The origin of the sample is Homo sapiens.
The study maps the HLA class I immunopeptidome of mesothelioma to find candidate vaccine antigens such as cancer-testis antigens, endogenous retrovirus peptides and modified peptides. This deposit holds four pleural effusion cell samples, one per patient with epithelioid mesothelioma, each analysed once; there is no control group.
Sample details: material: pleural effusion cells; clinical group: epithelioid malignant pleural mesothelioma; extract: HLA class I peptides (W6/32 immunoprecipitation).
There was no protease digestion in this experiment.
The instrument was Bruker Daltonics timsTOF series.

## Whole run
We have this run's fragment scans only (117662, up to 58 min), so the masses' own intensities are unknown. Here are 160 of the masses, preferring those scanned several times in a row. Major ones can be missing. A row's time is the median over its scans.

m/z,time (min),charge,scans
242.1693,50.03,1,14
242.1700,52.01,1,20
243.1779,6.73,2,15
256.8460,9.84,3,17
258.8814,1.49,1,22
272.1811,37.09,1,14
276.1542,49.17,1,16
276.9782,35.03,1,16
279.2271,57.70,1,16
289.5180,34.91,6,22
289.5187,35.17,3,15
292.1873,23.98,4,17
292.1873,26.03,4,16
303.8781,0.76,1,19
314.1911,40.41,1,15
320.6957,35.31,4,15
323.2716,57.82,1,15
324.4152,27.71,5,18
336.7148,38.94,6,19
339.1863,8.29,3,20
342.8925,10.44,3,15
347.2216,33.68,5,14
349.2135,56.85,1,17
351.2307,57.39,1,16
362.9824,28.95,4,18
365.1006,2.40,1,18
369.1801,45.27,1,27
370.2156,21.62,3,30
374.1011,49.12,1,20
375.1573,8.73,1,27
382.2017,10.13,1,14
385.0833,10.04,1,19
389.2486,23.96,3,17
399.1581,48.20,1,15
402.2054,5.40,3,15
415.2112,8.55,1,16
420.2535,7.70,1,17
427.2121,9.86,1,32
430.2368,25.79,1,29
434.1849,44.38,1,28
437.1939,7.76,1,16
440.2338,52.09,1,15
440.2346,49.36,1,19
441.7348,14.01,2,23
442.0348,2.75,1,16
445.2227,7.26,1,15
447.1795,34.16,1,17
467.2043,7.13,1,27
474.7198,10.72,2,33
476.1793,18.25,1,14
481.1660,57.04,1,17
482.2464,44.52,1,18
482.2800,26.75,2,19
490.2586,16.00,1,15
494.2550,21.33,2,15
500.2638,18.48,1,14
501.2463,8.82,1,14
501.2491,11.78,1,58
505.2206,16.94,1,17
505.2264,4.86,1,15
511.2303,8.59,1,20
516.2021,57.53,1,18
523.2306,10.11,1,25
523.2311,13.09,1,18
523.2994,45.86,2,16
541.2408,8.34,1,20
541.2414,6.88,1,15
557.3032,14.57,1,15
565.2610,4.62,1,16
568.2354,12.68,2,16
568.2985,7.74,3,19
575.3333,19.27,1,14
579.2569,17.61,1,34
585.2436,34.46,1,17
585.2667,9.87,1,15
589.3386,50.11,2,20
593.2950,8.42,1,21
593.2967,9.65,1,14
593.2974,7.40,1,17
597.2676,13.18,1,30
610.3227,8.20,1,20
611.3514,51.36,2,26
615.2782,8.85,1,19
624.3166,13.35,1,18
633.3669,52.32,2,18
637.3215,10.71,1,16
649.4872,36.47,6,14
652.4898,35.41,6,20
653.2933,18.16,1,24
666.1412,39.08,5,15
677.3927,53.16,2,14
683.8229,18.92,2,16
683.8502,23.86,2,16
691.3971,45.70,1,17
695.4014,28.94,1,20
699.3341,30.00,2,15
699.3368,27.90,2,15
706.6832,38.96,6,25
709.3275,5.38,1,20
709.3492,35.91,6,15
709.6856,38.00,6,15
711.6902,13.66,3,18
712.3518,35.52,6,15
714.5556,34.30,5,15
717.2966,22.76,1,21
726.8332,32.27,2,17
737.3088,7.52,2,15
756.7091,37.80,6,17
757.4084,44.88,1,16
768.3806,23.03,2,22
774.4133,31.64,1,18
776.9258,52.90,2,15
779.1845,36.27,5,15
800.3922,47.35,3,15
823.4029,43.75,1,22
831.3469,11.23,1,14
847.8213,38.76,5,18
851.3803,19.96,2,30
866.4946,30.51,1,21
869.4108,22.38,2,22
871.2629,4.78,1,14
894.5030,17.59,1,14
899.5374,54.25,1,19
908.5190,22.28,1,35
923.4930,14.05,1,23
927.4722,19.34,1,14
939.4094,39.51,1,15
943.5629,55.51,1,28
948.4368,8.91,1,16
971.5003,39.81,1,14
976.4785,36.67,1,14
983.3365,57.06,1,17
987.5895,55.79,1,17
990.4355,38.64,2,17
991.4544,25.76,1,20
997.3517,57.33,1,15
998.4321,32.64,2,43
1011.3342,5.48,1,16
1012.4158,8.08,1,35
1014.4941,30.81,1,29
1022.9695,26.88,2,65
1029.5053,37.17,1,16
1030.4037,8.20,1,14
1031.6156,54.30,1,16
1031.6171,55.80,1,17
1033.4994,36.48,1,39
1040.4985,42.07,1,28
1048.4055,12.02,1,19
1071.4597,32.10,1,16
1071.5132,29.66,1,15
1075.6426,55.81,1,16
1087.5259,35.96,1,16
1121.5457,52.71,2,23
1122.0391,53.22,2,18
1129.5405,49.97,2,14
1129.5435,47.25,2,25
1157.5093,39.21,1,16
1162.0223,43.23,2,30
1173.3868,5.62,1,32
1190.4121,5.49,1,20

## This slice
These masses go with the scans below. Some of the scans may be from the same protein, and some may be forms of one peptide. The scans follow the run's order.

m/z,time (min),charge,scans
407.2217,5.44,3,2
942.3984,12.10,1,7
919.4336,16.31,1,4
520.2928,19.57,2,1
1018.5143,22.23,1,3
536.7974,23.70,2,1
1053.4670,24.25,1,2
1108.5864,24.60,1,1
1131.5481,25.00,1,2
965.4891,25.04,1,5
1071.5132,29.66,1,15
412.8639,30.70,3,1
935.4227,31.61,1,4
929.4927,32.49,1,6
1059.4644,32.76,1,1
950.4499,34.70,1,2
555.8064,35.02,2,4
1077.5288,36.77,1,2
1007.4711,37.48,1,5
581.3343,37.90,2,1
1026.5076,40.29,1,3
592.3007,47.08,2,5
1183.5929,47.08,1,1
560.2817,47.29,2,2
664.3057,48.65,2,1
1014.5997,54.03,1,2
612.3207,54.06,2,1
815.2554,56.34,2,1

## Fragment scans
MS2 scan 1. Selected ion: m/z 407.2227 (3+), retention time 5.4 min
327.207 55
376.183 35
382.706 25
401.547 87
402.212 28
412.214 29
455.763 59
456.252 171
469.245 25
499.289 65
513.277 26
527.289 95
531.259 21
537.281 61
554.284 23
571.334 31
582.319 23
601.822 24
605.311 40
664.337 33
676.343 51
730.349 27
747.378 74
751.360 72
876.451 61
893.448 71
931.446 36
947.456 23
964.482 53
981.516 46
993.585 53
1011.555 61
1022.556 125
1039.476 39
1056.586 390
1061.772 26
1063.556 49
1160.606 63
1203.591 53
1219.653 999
Best match: RVAEAARRQY (confident, 99%)
What each peak is: 382.706 = y6++, 893.448 = y7 +E, 964.482 = y8 +A, 1063.556 = y9 +V, 327.207 = b3 +RVA, 456.252 = b4 +E, 527.289 = b5 +A, 455.763 = b8++ +ARR, 605.311 = y4-NH3, 676.343 = y5-NH3, 747.378 = y6-NH3, 947.456 = y8-NH3, 499.289 = a5, 401.547 = p-NH3+++, 1219.653 = p

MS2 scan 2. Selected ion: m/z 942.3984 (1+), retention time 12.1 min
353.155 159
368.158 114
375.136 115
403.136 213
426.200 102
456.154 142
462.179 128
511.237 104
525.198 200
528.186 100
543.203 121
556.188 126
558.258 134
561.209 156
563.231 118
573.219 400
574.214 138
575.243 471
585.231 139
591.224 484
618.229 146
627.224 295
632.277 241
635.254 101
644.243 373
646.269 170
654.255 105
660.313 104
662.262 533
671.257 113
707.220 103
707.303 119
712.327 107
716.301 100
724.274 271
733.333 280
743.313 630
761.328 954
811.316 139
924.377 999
Best match: STDTGEAVY (probable, 90%)
What each peak is: 462.179 = b5, 591.224 = b6 +E, 662.262 = b7 +A, 761.328 = b8 +V, 573.219 = b6-H2O, 644.243 = b7-H2O, 743.313 = b8-H2O, 563.231 = a6, 733.333 = a8, 924.377 = p-H2O, 574.214 = b6-H2O iso1

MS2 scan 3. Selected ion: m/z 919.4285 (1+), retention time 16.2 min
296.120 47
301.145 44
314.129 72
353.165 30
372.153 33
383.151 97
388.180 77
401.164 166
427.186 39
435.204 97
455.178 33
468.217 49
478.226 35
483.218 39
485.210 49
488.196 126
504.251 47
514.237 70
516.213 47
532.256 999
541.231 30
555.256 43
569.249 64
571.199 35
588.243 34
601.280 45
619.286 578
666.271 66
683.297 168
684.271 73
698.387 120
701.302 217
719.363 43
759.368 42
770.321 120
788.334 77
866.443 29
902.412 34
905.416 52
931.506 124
Best match: NSVSPSESL (confident, 99%)
What each peak is: 435.204 = y4, 532.256 = y5 +P, 619.286 = y6 +S, 301.145 = b3 +NSV, 388.180 = b4 +S, 701.302 = b7 +PSE, 788.334 = b8 +S, 601.280 = y6-H2O, 683.297 = b7-H2O, 684.271 = b7-NH3, 770.321 = b8-H2O, 296.120 = int PSE-H2O, 314.129 = int PSE, 401.164 = int SPSE

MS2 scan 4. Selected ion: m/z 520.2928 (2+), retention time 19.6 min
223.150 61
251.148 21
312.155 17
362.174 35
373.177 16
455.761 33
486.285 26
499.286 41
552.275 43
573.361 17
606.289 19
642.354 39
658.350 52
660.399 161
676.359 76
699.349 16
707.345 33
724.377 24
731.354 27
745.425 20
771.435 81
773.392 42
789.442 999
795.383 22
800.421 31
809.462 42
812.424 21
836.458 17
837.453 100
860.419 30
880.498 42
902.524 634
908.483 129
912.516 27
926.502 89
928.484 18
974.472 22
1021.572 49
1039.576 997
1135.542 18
Best match: HIESRTLAI (confident, 99%)
What each peak is: 573.361 = y5, 660.399 = y6 +S, 789.442 = y7 +E, 902.524 = y8 +I, 251.148 = b2 +HI, 724.377 = b6, 837.453 = b7 +L, 908.483 = b8 +A, 771.435 = y7-H2O, 606.289 = b5-NH3, 707.345 = b6-NH3, 223.150 = a2, 809.462 = a7, 880.498 = a8, 1039.576 = p, 373.177 = int ESR

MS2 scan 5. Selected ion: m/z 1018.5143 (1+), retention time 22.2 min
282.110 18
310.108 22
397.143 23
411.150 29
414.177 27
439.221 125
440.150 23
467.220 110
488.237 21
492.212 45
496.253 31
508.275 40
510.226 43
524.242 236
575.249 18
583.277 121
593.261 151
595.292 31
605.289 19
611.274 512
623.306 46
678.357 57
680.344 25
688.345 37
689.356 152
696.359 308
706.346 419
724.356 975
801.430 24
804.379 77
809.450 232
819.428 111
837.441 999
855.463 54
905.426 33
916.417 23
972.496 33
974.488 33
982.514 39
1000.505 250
Best match: ITDHGSLIY (confident, 99%)
What each peak is: 689.356 = y6, 804.379 = y7 +D, 905.426 = y8 +T, 467.220 = b4, 524.242 = b5 +G, 611.274 = b6 +S, 724.356 = b7 +L, 837.441 = b8 +I, 593.261 = b6-H2O, 706.346 = b7-H2O, 819.428 = b8-H2O, 439.221 = a4, 496.253 = a5, 583.277 = a6, 696.359 = a7, 809.450 = a8, 1000.505 = p-H2O, 310.108 = int DHG, 397.143 = int DHGS

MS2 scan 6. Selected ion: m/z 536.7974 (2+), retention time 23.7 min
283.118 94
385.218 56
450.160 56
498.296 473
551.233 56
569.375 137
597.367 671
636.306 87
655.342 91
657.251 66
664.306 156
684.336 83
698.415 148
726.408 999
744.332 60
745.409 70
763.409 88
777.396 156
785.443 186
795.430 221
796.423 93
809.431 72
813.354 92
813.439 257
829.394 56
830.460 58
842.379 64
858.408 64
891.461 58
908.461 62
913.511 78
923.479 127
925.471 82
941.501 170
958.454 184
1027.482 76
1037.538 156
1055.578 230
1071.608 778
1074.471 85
Best match: REVLVESQL (confident, 99%)
What each peak is: 385.218 = b3 +REV, 498.296 = b4 +L, 597.367 = b5 +V, 726.408 = b6 +E, 813.439 = b7 +S, 941.501 = b8 +Q, 795.430 = b7-H2O, 796.423 = b7-NH3, 923.479 = b8-H2O, 569.375 = a5, 698.415 = a6, 785.443 = a7, 913.511 = a8

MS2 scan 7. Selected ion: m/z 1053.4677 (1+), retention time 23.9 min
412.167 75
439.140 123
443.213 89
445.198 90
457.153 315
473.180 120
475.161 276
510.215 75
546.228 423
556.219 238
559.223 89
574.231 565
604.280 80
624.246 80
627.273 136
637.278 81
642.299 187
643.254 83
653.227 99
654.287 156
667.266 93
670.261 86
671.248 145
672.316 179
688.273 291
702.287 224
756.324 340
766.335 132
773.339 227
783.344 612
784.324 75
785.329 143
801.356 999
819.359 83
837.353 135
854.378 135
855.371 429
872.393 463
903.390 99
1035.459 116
Best match: ETEDVNLAY (confident, 99%)
What each peak is: 475.161 = b4, 574.231 = b5 +V, 688.273 = b6 +N, 801.356 = b7 +L, 872.393 = b8 +A, 457.153 = b4-H2O, 556.219 = b5-H2O, 670.261 = b6-H2O, 671.248 = b6-NH3, 783.344 = b7-H2O, 784.324 = b7-NH3, 854.378 = b8-H2O, 855.371 = b8-NH3, 546.228 = a5, 1035.459 = p-H2O

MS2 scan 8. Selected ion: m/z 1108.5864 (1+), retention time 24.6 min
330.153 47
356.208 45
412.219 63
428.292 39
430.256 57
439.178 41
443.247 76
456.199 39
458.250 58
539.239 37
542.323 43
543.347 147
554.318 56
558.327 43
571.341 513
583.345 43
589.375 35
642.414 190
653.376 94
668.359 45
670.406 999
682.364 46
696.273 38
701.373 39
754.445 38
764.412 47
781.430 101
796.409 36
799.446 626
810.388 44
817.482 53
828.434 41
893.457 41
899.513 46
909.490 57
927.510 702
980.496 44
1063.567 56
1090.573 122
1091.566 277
Best match: KSELLVEQY (confident, 99%)
What each peak is: 439.178 = y3 +EQY, 764.412 = y6 +LLV, 893.457 = y7 +E, 980.496 = y8 +S, 458.250 = b4, 571.341 = b5 +L, 670.406 = b6 +V, 799.446 = b7 +E, 927.510 = b8 +Q, 554.318 = b5-NH3, 653.376 = b6-NH3, 781.430 = b7-H2O, 909.490 = b8-H2O, 430.256 = a4, 543.347 = a5, 642.414 = a6, 899.513 = a8, 1090.573 = p-H2O, 1091.566 = p-NH3, 443.247 = int SELL

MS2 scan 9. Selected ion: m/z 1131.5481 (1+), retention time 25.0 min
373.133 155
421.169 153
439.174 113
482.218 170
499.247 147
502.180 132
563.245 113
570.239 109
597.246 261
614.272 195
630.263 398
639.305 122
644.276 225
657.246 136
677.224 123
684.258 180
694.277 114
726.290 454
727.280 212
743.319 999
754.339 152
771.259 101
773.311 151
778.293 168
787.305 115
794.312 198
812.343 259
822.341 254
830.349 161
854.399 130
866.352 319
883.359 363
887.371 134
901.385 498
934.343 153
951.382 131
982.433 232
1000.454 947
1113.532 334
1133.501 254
Best match: QEIQDESAVL (confident, 99%)
What each peak is: 499.247 = b4, 614.272 = b5 +D, 743.319 = b6 +E, 830.349 = b7 +S, 901.385 = b8 +A, 1000.454 = b9 +V, 597.246 = b5-NH3, 726.290 = b6-NH3, 812.343 = b7-H2O, 982.433 = b9-H2O, 1113.532 = p-H2O, 373.133 = int QDE
Further peaks fit a co-eluting peptide: FSDVNMQEY, charge 1, m/z 1132.45; its peaks: 439.174 = y3, 563.245 = b5, 684.258 = y5, 694.277 = b6, 822.341 = b7, 951.382 = b8

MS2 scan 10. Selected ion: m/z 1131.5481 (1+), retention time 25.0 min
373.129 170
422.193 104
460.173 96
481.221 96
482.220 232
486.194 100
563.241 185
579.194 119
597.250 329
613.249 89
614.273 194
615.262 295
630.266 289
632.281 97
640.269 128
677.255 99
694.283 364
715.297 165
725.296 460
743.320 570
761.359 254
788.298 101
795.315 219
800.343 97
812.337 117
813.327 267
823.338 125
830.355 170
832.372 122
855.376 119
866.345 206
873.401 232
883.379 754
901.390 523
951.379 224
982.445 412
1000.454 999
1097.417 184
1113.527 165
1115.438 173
The same precursor as scan 9 and at about the same time. The peaks in common include that scan's b5, b6, b7, b8 and b9.
Best match: QEIQDESAVL (confident, 99%)
What each peak is: 761.359 = y7, 614.273 = b5, 743.320 = b6 +E, 830.355 = b7 +S, 901.390 = b8 +A, 1000.454 = b9 +V, 597.250 = b5-NH3, 725.296 = b6-H2O, 812.337 = b7-H2O, 813.327 = b7-NH3, 883.379 = b8-H2O, 982.445 = b9-H2O, 873.401 = a8, 1113.527 = p-H2O, 373.129 = int QDE, 460.173 = int QDES

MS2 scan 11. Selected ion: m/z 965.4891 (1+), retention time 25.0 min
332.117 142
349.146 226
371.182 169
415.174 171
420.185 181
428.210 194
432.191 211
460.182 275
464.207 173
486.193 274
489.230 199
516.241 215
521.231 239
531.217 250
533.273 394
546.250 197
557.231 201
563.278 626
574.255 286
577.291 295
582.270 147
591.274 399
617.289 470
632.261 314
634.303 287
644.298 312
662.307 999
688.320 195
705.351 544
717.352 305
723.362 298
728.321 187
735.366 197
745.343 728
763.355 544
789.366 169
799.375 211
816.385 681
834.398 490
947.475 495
Best match: LEQGYATAL (confident, 99%)
What each peak is: 723.362 = y7, 428.210 = b4, 591.274 = b5 +Y, 662.307 = b6 +A, 763.355 = b7 +T, 834.398 = b8 +A, 577.291 = y6-H2O, 705.351 = y7-H2O, 644.298 = b6-H2O, 745.343 = b7-H2O, 816.385 = b8-H2O, 563.278 = a5, 735.366 = a7, 947.475 = p-H2O, 349.146 = int QGY, 420.185 = int QGYA

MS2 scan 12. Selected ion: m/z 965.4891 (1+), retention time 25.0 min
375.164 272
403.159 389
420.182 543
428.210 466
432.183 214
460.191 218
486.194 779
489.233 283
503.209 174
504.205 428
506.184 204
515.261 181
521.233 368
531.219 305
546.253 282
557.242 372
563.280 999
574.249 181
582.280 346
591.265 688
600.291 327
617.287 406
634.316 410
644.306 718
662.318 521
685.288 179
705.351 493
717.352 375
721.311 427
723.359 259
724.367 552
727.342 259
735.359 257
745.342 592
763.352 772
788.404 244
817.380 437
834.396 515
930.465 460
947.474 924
The same precursor as scan 11 and at about the same time. The peaks in common include that scan's b4, b5, b6, b7, b8 and y7.
Best match: LEQGYATAL (confident, 99%)
What each peak is: 723.359 = y7, 428.210 = b4, 591.265 = b5 +Y, 662.318 = b6 +A, 763.352 = b7 +T, 834.396 = b8 +A, 705.351 = y7-H2O, 574.249 = b5-NH3, 644.306 = b6-H2O, 745.342 = b7-H2O, 817.380 = b8-NH3, 563.280 = a5, 634.316 = a6, 735.359 = a7, 947.474 = p-H2O, 420.182 = int QGYA

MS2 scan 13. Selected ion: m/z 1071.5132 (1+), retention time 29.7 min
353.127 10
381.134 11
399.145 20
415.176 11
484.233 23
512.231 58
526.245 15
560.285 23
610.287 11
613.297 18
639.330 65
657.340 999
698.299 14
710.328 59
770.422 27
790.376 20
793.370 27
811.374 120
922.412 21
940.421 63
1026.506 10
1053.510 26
Best match: GEDLPPTTEL (confident, 99%)
What each peak is: 560.285 = y5, 657.340 = y6 +P, 770.422 = y7 +L, 415.176 = b4, 512.231 = b5 +P, 710.328 = b7 +PT, 811.374 = b8 +T, 940.421 = b9 +E, 639.330 = y6-H2O, 793.370 = b8-H2O, 922.412 = b9-H2O, 484.233 = a5, 1053.510 = p-H2O, 526.245 = int PPTTE

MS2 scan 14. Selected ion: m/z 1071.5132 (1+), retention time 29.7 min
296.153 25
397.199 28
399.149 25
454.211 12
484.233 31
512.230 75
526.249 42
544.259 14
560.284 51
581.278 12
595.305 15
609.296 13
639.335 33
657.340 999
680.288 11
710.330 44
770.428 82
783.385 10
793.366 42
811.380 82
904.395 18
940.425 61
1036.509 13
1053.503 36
The same precursor as scan 13 and at about the same time. Shared peaks include that scan's b5, b7, b8, b9, y5, y6 and y7.
Best match: GEDLPPTTEL (confident, 99%)
What each peak is: 560.284 = y5, 657.340 = y6 +P, 770.428 = y7 +L, 512.230 = b5, 609.296 = b6 +P, 710.330 = b7 +T, 811.380 = b8 +T, 940.425 = b9 +E, 639.335 = y6-H2O, 793.366 = b8-H2O, 484.233 = a5, 783.385 = a8, 1053.503 = p-H2O, 526.249 = int PPTTE

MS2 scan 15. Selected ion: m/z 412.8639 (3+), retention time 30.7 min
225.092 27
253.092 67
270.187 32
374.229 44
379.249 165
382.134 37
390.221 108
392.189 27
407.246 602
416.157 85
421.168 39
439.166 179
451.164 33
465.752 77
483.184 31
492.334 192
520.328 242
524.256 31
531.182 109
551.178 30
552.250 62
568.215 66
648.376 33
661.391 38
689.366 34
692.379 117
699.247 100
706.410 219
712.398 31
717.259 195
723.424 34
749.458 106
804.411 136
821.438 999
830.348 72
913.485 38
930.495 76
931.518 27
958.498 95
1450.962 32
Best match: RLHLWDHEM (confident, 99%)
What each peak is: 416.157 = y3 +HEM, 531.182 = y4 +D, 717.259 = y5 +W, 830.348 = y6 +L, 270.187 = b2 +RL, 407.246 = b3 +H, 520.328 = b4 +L, 706.410 = b5 +W, 821.438 = b6 +D, 958.498 = b7 +H, 699.247 = y5-H2O, 390.221 = b3-NH3, 689.366 = b5-NH3, 804.411 = b6-NH3, 379.249 = a3, 492.334 = a4, 930.495 = a7, 225.092 = int DH-CO, 253.092 = int DH, 382.134 = int DHE, 439.166 = int WDH, 552.250 = int HLWD, 568.215 = int WDHE

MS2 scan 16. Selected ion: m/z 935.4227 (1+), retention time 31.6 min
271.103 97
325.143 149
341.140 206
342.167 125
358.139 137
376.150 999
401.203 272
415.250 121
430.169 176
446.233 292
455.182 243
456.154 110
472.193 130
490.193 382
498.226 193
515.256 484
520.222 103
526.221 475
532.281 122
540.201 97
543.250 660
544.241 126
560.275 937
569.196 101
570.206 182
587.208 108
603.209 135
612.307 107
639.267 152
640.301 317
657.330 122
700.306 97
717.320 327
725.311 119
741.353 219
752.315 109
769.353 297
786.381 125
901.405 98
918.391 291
Best match: FALNNPEM (confident, 99%)
What each peak is: 376.150 = y3 +PEM, 490.193 = y4 +N, 717.320 = y6 +LN, 446.233 = b4, 560.275 = b5 +N, 657.330 = b6 +P, 786.381 = b7 +E, 358.139 = y3-H2O, 472.193 = y4-H2O, 587.208 = y5-NH3, 700.306 = y6-NH3, 543.250 = b5-NH3, 640.301 = b6-NH3, 769.353 = b7-NH3, 532.281 = a5, 918.391 = p-NH3, 341.140 = int NPE, 455.182 = int NNPE

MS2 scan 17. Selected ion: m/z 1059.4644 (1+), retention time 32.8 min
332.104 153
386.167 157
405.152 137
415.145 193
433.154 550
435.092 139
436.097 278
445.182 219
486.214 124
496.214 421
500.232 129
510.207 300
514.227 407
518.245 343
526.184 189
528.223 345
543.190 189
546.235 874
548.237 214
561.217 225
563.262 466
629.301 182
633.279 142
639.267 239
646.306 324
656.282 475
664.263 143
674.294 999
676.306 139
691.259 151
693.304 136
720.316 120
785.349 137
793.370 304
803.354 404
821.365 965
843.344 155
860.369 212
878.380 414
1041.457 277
Best match: TSDELQFGY (confident, 99%)
What each peak is: 386.167 = y3 +FGY, 514.227 = y4 +Q, 433.154 = b4, 546.235 = b5 +L, 674.294 = b6 +Q, 821.365 = b7 +F, 878.380 = b8 +G, 496.214 = y4-H2O, 415.145 = b4-H2O, 528.223 = b5-H2O, 656.282 = b6-H2O, 803.354 = b7-H2O, 860.369 = b8-H2O, 405.152 = a4, 518.245 = a5, 646.306 = a6, 793.370 = a7, 1041.457 = p-H2O, 332.104 = int SDE, 486.214 = int DELQ

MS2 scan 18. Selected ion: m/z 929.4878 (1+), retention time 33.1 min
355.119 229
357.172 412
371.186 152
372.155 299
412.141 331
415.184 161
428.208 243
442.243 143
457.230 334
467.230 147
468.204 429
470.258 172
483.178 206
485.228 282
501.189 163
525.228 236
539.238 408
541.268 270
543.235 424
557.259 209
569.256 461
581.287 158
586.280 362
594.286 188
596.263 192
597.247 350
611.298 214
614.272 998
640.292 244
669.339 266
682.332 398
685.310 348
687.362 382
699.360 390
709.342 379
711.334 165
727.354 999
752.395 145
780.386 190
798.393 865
Best match: LEQGDALAL (confident, 98%)
What each peak is: 687.362 = y7, 371.186 = b3 +LEQ, 428.208 = b4 +G, 543.235 = b5 +D, 614.272 = b6 +A, 727.354 = b7 +L, 798.393 = b8 +A, 669.339 = y7-H2O, 525.228 = b5-H2O, 596.263 = b6-H2O, 597.247 = b6-NH3, 709.342 = b7-H2O, 780.386 = b8-H2O, 586.280 = a6, 699.360 = a7, 357.172 = int GDAL

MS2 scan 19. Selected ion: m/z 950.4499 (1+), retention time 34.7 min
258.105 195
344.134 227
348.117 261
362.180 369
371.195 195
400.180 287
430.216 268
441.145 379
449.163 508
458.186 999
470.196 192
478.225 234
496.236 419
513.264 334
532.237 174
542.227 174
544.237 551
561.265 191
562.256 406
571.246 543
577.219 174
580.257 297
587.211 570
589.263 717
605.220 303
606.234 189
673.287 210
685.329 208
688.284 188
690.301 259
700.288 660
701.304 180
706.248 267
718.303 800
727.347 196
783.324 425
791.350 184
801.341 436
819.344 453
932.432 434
Best match: GEALSMETL (confident, 98%)
What each peak is: 362.180 = y3 +ETL, 580.257 = y5 +SM, 258.105 = b3 +GEA, 371.195 = b4 +L, 589.263 = b6 +SM, 718.303 = b7 +E, 819.344 = b8 +T, 562.256 = y5-H2O, 571.246 = b6-H2O, 700.288 = b7-H2O, 801.341 = b8-H2O, 561.265 = a6, 690.301 = a7, 791.350 = a8, 932.432 = p-H2O, 348.117 = int SME, 449.163 = int SMET

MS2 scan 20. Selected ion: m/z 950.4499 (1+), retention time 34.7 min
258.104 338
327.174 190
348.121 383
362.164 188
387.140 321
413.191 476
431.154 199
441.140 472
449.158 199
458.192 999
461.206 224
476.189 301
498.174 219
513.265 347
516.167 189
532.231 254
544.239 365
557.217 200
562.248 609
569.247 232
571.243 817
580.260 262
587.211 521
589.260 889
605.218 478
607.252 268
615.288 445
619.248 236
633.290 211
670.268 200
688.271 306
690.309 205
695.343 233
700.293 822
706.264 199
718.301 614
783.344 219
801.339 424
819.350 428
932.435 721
Same precursor as scan 19 and at about the same time. Shared peaks include scan 19's b3, b6, b7, b8 and y5.
Best match: GEALSMETL (confident, 99%)
What each peak is: 580.260 = y5, 258.104 = b3 +GEA, 589.260 = b6 +LSM, 718.301 = b7 +E, 819.350 = b8 +T, 562.248 = y5-H2O, 700.293 = b7-H2O, 801.339 = b8-H2O, 690.309 = a7, 932.435 = p-H2O, 348.121 = int SME, 461.206 = int LSME

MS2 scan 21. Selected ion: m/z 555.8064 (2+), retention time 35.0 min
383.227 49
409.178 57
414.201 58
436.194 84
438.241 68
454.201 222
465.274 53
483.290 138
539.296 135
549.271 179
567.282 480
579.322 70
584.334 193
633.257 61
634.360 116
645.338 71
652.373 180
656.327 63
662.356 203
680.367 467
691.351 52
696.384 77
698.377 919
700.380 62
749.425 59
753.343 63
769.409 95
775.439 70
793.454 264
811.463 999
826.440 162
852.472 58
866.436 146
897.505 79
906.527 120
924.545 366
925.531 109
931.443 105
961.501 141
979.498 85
Best match: GEIINTHTLL (confident, 99%)
What each peak is: 483.290 = y4, 584.334 = y5 +T, 698.377 = y6 +N, 811.463 = y7 +I, 924.545 = y8 +I, 866.436 = b8, 465.274 = y4-H2O, 680.367 = y6-H2O, 793.454 = y7-H2O, 906.527 = y8-H2O, 961.501 = b9-H2O, 454.201 = int NTHT

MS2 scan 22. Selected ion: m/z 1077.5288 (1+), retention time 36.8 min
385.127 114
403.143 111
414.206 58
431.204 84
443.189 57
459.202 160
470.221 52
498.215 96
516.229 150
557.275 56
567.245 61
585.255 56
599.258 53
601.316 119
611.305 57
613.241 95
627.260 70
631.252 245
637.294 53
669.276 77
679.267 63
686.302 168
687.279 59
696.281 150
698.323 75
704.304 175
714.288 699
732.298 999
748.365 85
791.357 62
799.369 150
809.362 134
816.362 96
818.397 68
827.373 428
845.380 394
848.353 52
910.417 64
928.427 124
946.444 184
Best match: SELEGDTITL (confident, 99%)
What each peak is: 748.365 = y7, 459.202 = b4, 516.229 = b5 +G, 631.252 = b6 +D, 732.298 = b7 +T, 845.380 = b8 +I, 601.316 = y6-H2O, 498.215 = b5-H2O, 613.241 = b6-H2O, 714.288 = b7-H2O, 827.373 = b8-H2O, 431.204 = a4, 704.304 = a7, 403.143 = int EGDT

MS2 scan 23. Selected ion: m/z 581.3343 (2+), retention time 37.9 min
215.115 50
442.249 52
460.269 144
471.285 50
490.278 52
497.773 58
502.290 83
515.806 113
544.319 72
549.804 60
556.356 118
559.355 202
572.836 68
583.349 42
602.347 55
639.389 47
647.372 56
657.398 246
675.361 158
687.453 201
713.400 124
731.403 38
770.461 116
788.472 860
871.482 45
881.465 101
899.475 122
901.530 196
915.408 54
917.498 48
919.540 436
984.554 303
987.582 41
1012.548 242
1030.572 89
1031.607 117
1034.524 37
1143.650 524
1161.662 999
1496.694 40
Best match: ELMTKKWLL (confident, 99%)
What each peak is: 559.355 = y4, 687.453 = y5 +K, 788.472 = y6 +T, 919.540 = y7 +M, 460.269 = y7++, 731.403 = b6, 917.498 = b7 +W, 1030.572 = b8 +L, 515.806 = b8++, 901.530 = y7-H2O, 713.400 = b6-H2O, 899.475 = b7-H2O, 1012.548 = b8-H2O, 572.836 = p-NH3++, 1161.662 = p, 544.319 = int TKKW, 556.356 = int KKWL

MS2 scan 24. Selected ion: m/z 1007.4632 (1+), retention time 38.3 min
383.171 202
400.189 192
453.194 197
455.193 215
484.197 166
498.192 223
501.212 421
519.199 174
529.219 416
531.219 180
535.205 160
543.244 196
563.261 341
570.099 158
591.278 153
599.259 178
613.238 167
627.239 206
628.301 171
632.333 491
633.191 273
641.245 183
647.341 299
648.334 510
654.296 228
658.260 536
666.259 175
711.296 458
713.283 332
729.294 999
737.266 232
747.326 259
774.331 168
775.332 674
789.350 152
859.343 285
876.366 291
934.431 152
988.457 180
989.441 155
Best match: GENVEEAFL (confident, 99%)
What each peak is: 529.219 = b5, 658.260 = b6 +E, 729.294 = b7 +A, 876.366 = b8 +F, 641.245 = b6-NH3, 711.296 = b7-H2O, 859.343 = b8-NH3, 989.441 = p-H2O

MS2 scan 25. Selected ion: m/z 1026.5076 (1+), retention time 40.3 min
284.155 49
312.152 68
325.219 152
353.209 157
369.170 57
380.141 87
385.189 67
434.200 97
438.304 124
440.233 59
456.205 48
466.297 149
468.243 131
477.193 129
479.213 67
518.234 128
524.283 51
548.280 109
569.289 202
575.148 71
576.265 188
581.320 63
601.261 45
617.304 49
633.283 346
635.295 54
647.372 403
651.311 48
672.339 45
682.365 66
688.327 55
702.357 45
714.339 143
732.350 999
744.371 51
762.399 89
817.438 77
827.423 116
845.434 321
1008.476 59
Best match: YTDPVGVLY (confident, 99%)
What each peak is: 647.372 = y6, 762.399 = y7 +D, 380.141 = b3 +YTD, 477.193 = b4 +P, 576.265 = b5 +V, 633.283 = b6 +G, 732.350 = b7 +V, 845.434 = b8 +L, 714.339 = b7-H2O, 827.423 = b8-H2O, 817.438 = a8, 312.152 = int DPV, 369.170 = int DPVG, 466.297 = int PVGVL

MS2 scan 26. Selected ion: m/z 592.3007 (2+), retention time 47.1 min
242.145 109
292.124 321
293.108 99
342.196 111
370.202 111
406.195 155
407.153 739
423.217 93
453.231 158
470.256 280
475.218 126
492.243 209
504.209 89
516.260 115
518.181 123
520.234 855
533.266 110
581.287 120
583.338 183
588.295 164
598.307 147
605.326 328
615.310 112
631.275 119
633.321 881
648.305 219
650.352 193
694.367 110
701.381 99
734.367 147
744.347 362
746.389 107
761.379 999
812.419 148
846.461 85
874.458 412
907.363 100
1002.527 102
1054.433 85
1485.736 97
Best match: YQDLLQLQY (confident, 99%)
What each peak is: 423.217 = y3 +LQY, 292.124 = b2 +YQ, 407.153 = b3 +D, 520.234 = b4 +L, 633.321 = b5 +L, 761.379 = b6 +Q, 874.458 = b7 +L, 1002.527 = b8 +Q, 293.108 = y2-NH3, 406.195 = y3-NH3, 533.266 = y4-H2O, 615.310 = b5-H2O, 744.347 = b6-NH3, 492.243 = a4, 605.326 = a5, 846.461 = a7, 242.145 = int LQ, 342.196 = int DLL, 370.202 = int QLQ, 470.256 = int QDLL

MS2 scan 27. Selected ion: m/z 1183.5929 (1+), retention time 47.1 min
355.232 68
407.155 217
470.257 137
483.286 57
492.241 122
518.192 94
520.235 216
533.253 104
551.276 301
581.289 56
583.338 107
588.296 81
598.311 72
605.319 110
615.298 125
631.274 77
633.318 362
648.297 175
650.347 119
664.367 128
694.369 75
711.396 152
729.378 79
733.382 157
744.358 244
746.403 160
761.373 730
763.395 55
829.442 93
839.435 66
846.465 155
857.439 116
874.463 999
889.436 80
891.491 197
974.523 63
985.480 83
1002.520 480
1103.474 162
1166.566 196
The same neutral mass as scan 26, in a different charge state and at about the same time. The peaks in common include that scan's b3, b4, b5, b6, b7 and b8.
Best match: YQDLLQLQY (confident, 99%)
What each peak is: 551.276 = y4, 664.367 = y5 +L, 407.155 = b3 +YQD, 520.235 = b4 +L, 633.318 = b5 +L, 761.373 = b6 +Q, 874.463 = b7 +L, 1002.520 = b8 +Q, 615.298 = b5-H2O, 744.358 = b6-NH3, 857.439 = b7-NH3, 985.480 = b8-NH3, 492.241 = a4, 605.319 = a5, 733.382 = a6, 846.465 = a7, 974.523 = a8, 1166.566 = p-NH3, 355.232 = int LLQ, 470.257 = int QDLL, 483.286 = int LQLQ

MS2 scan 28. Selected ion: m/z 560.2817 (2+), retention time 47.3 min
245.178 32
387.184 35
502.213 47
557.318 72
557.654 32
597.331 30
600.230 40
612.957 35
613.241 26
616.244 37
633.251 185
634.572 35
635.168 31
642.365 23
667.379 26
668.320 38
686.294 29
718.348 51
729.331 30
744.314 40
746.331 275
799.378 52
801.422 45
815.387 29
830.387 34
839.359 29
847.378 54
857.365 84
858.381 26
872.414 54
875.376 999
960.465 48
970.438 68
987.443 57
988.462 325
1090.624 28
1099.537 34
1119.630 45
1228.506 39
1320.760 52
Best match: KEEDMLELL (confident, 99%)
What each peak is: 387.184 = b3 +KEE, 502.213 = b4 +D, 633.251 = b5 +M, 746.331 = b6 +L, 875.376 = b7 +E, 988.462 = b8 +L, 857.365 = b7-H2O, 970.438 = b8-H2O, 718.348 = a6, 847.378 = a7, 960.465 = a8, 858.381 = b7-H2O iso1

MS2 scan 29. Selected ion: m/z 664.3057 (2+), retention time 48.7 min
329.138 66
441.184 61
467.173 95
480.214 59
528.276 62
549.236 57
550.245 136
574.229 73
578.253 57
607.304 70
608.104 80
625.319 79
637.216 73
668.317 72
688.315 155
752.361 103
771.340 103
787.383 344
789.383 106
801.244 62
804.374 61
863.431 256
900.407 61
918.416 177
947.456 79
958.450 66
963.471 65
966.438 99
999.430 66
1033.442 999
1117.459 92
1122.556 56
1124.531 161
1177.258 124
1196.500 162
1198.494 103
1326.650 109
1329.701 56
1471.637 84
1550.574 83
Best match: KESLDDVMDYL (probable, 95%)
What each peak is: 688.315 = b6, 787.383 = b7 +V, 918.416 = b8 +M, 1033.442 = b9 +D, 1196.500 = b10 +Y, 900.407 = b8-H2O

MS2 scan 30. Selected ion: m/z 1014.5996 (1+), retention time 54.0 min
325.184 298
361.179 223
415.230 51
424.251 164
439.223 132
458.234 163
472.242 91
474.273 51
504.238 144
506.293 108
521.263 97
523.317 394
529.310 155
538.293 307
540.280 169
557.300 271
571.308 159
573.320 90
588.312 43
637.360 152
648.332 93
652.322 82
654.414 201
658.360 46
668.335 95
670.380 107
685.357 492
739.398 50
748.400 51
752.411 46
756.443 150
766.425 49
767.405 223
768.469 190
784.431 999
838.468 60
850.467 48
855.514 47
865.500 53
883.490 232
Best match: FVNPVQVVL (confident, 99%)
What each peak is: 654.414 = y6, 768.469 = y7 +N, 361.179 = b3 +FVN, 458.234 = b4 +P, 557.300 = b5 +V, 685.357 = b6 +Q, 784.431 = b7 +V, 883.490 = b8 +V, 540.280 = b5-NH3, 668.335 = b6-NH3, 766.425 = b7-H2O, 767.405 = b7-NH3, 865.500 = b8-H2O, 529.310 = a5, 325.184 = int PVQ, 424.251 = int PVQV, 439.223 = int NPVQ, 523.317 = int PVQVV

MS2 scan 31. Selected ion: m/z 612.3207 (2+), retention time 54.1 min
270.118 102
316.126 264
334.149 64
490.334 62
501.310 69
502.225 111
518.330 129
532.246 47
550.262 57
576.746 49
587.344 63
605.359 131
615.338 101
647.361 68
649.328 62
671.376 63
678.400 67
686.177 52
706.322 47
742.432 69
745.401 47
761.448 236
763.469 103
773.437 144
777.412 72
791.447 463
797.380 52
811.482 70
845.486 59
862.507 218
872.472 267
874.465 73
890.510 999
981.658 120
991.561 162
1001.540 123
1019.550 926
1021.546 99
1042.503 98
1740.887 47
Best match: KLYLSWVEW (confident, 99%)
What each peak is: 334.149 = y2 +EW, 706.322 = y5 +SWV, 518.330 = b4, 605.359 = b5 +S, 791.447 = b6 +W, 890.510 = b7 +V, 1019.550 = b8 +E, 316.126 = y2-H2O, 501.310 = b4-NH3, 587.344 = b5-H2O, 773.437 = b6-H2O, 872.472 = b7-H2O, 1001.540 = b8-H2O, 490.334 = a4, 862.507 = a7, 991.561 = a8, 502.225 = int SWVE, 550.262 = int YLSW

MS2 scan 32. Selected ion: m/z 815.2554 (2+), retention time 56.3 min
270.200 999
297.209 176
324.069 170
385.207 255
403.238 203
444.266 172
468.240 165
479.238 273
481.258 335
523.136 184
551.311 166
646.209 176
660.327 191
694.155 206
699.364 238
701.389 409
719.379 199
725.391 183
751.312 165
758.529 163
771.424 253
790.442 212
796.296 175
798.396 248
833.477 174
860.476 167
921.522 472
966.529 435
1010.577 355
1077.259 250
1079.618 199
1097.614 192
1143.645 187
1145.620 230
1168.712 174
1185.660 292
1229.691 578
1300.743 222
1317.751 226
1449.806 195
Best match: unidentified

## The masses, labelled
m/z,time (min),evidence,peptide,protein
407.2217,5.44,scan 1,RVAEAARRQY,VPS13D
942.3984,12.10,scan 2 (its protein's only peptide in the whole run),STDTGEAVY,MKS1 (rests on one peptide)
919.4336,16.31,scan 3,NSVSPSESL,TLE3
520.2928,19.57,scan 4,HIESRTLAI,PLIN2
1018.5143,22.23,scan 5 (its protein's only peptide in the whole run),ITDHGSLIY,TRIM21 (rests on one peptide)
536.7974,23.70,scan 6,REVLVESQL,VPS13D
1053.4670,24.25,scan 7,ETEDVNLAY,GTF2E1
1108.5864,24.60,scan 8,KSELLVEQY,PLIN2
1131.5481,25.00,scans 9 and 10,QEIQDESAVL,IQGAP1
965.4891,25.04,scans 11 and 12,LEQGYATAL,STAB1
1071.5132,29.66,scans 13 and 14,GEDLPPTTEL,IQGAP1
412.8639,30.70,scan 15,RLHLWDHEM,EXT2
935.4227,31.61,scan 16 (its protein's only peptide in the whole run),FALNNPEM,NDRG1 (rests on one peptide)
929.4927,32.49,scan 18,LEQGDALAL,IQGAP1
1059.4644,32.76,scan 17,TSDELQFGY,EXT2
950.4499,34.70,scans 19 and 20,GEALSMETL,STAB1
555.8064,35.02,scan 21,GEIINTHTLL,IQGAP1
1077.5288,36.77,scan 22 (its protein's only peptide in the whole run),SELEGDTITL,MARK2 (rests on one peptide)
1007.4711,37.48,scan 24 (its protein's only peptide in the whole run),GENVEEAFL,RAB4B (rests on one peptide)
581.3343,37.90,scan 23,ELMTKKWLL,EXOC3
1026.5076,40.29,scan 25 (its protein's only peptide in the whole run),YTDPVGVLY,LCAT (rests on one peptide)
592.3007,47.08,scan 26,YQDLLQLQY,IQGAP1 (or a close relative)
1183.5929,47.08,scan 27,YQDLLQLQY,IQGAP1 (or a close relative)
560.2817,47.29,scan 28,KEEDMLELL,GTF2E1
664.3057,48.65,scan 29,KESLDDVMDYL,PLIN2
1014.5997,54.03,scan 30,FVNPVQVVL,VPS13D
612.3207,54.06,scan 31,KLYLSWVEW,PLIN2
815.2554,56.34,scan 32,unassigned,-

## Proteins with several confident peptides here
- Scans 1, 6 and 30: 3 peptides of Intermembrane lipid transfer protein VPS13D (VPS13D, Q5THJ4). These scans cover residues 668-677, 946-954 and 1529-1537 of its 4388 residues.
- Scans 4, 8, 29 and 31: 4 peptides of Perilipin-2 (PLIN2, Q99541). These scans cover residues 182-190, 280-288, 305-313 and 382-392 of its 437 residues.
- Scans 7 and 28: 2 peptides of General transcription factor IIE subunit 1 (GTF2E1, P29083). These scans cover residues 44-52 and 193-201 of its 439 residues.
- Scans 9, 10, 13, 14, 18, 21, 26 and 27: 5 peptides of Ras GTPase-activating-like protein IQGAP1 (IQGAP1, P46940). These scans cover residues 59-68, 316-324, 592-601, 1300-1309 and 1619-1627 of its 1657 residues. 1 of the peptides could also come from a close relative.
- Scans 11, 12, 19 and 20: 2 peptides of Stabilin-1 (STAB1, Q9NY15). These scans cover residues 1194-1202 and 1659-1667 of its 2570 residues.
- Scans 15 and 17: 2 peptides of Exostosin-2 (EXT2, Q93063). These scans cover residues 545-553 and 569-577 of its 718 residues.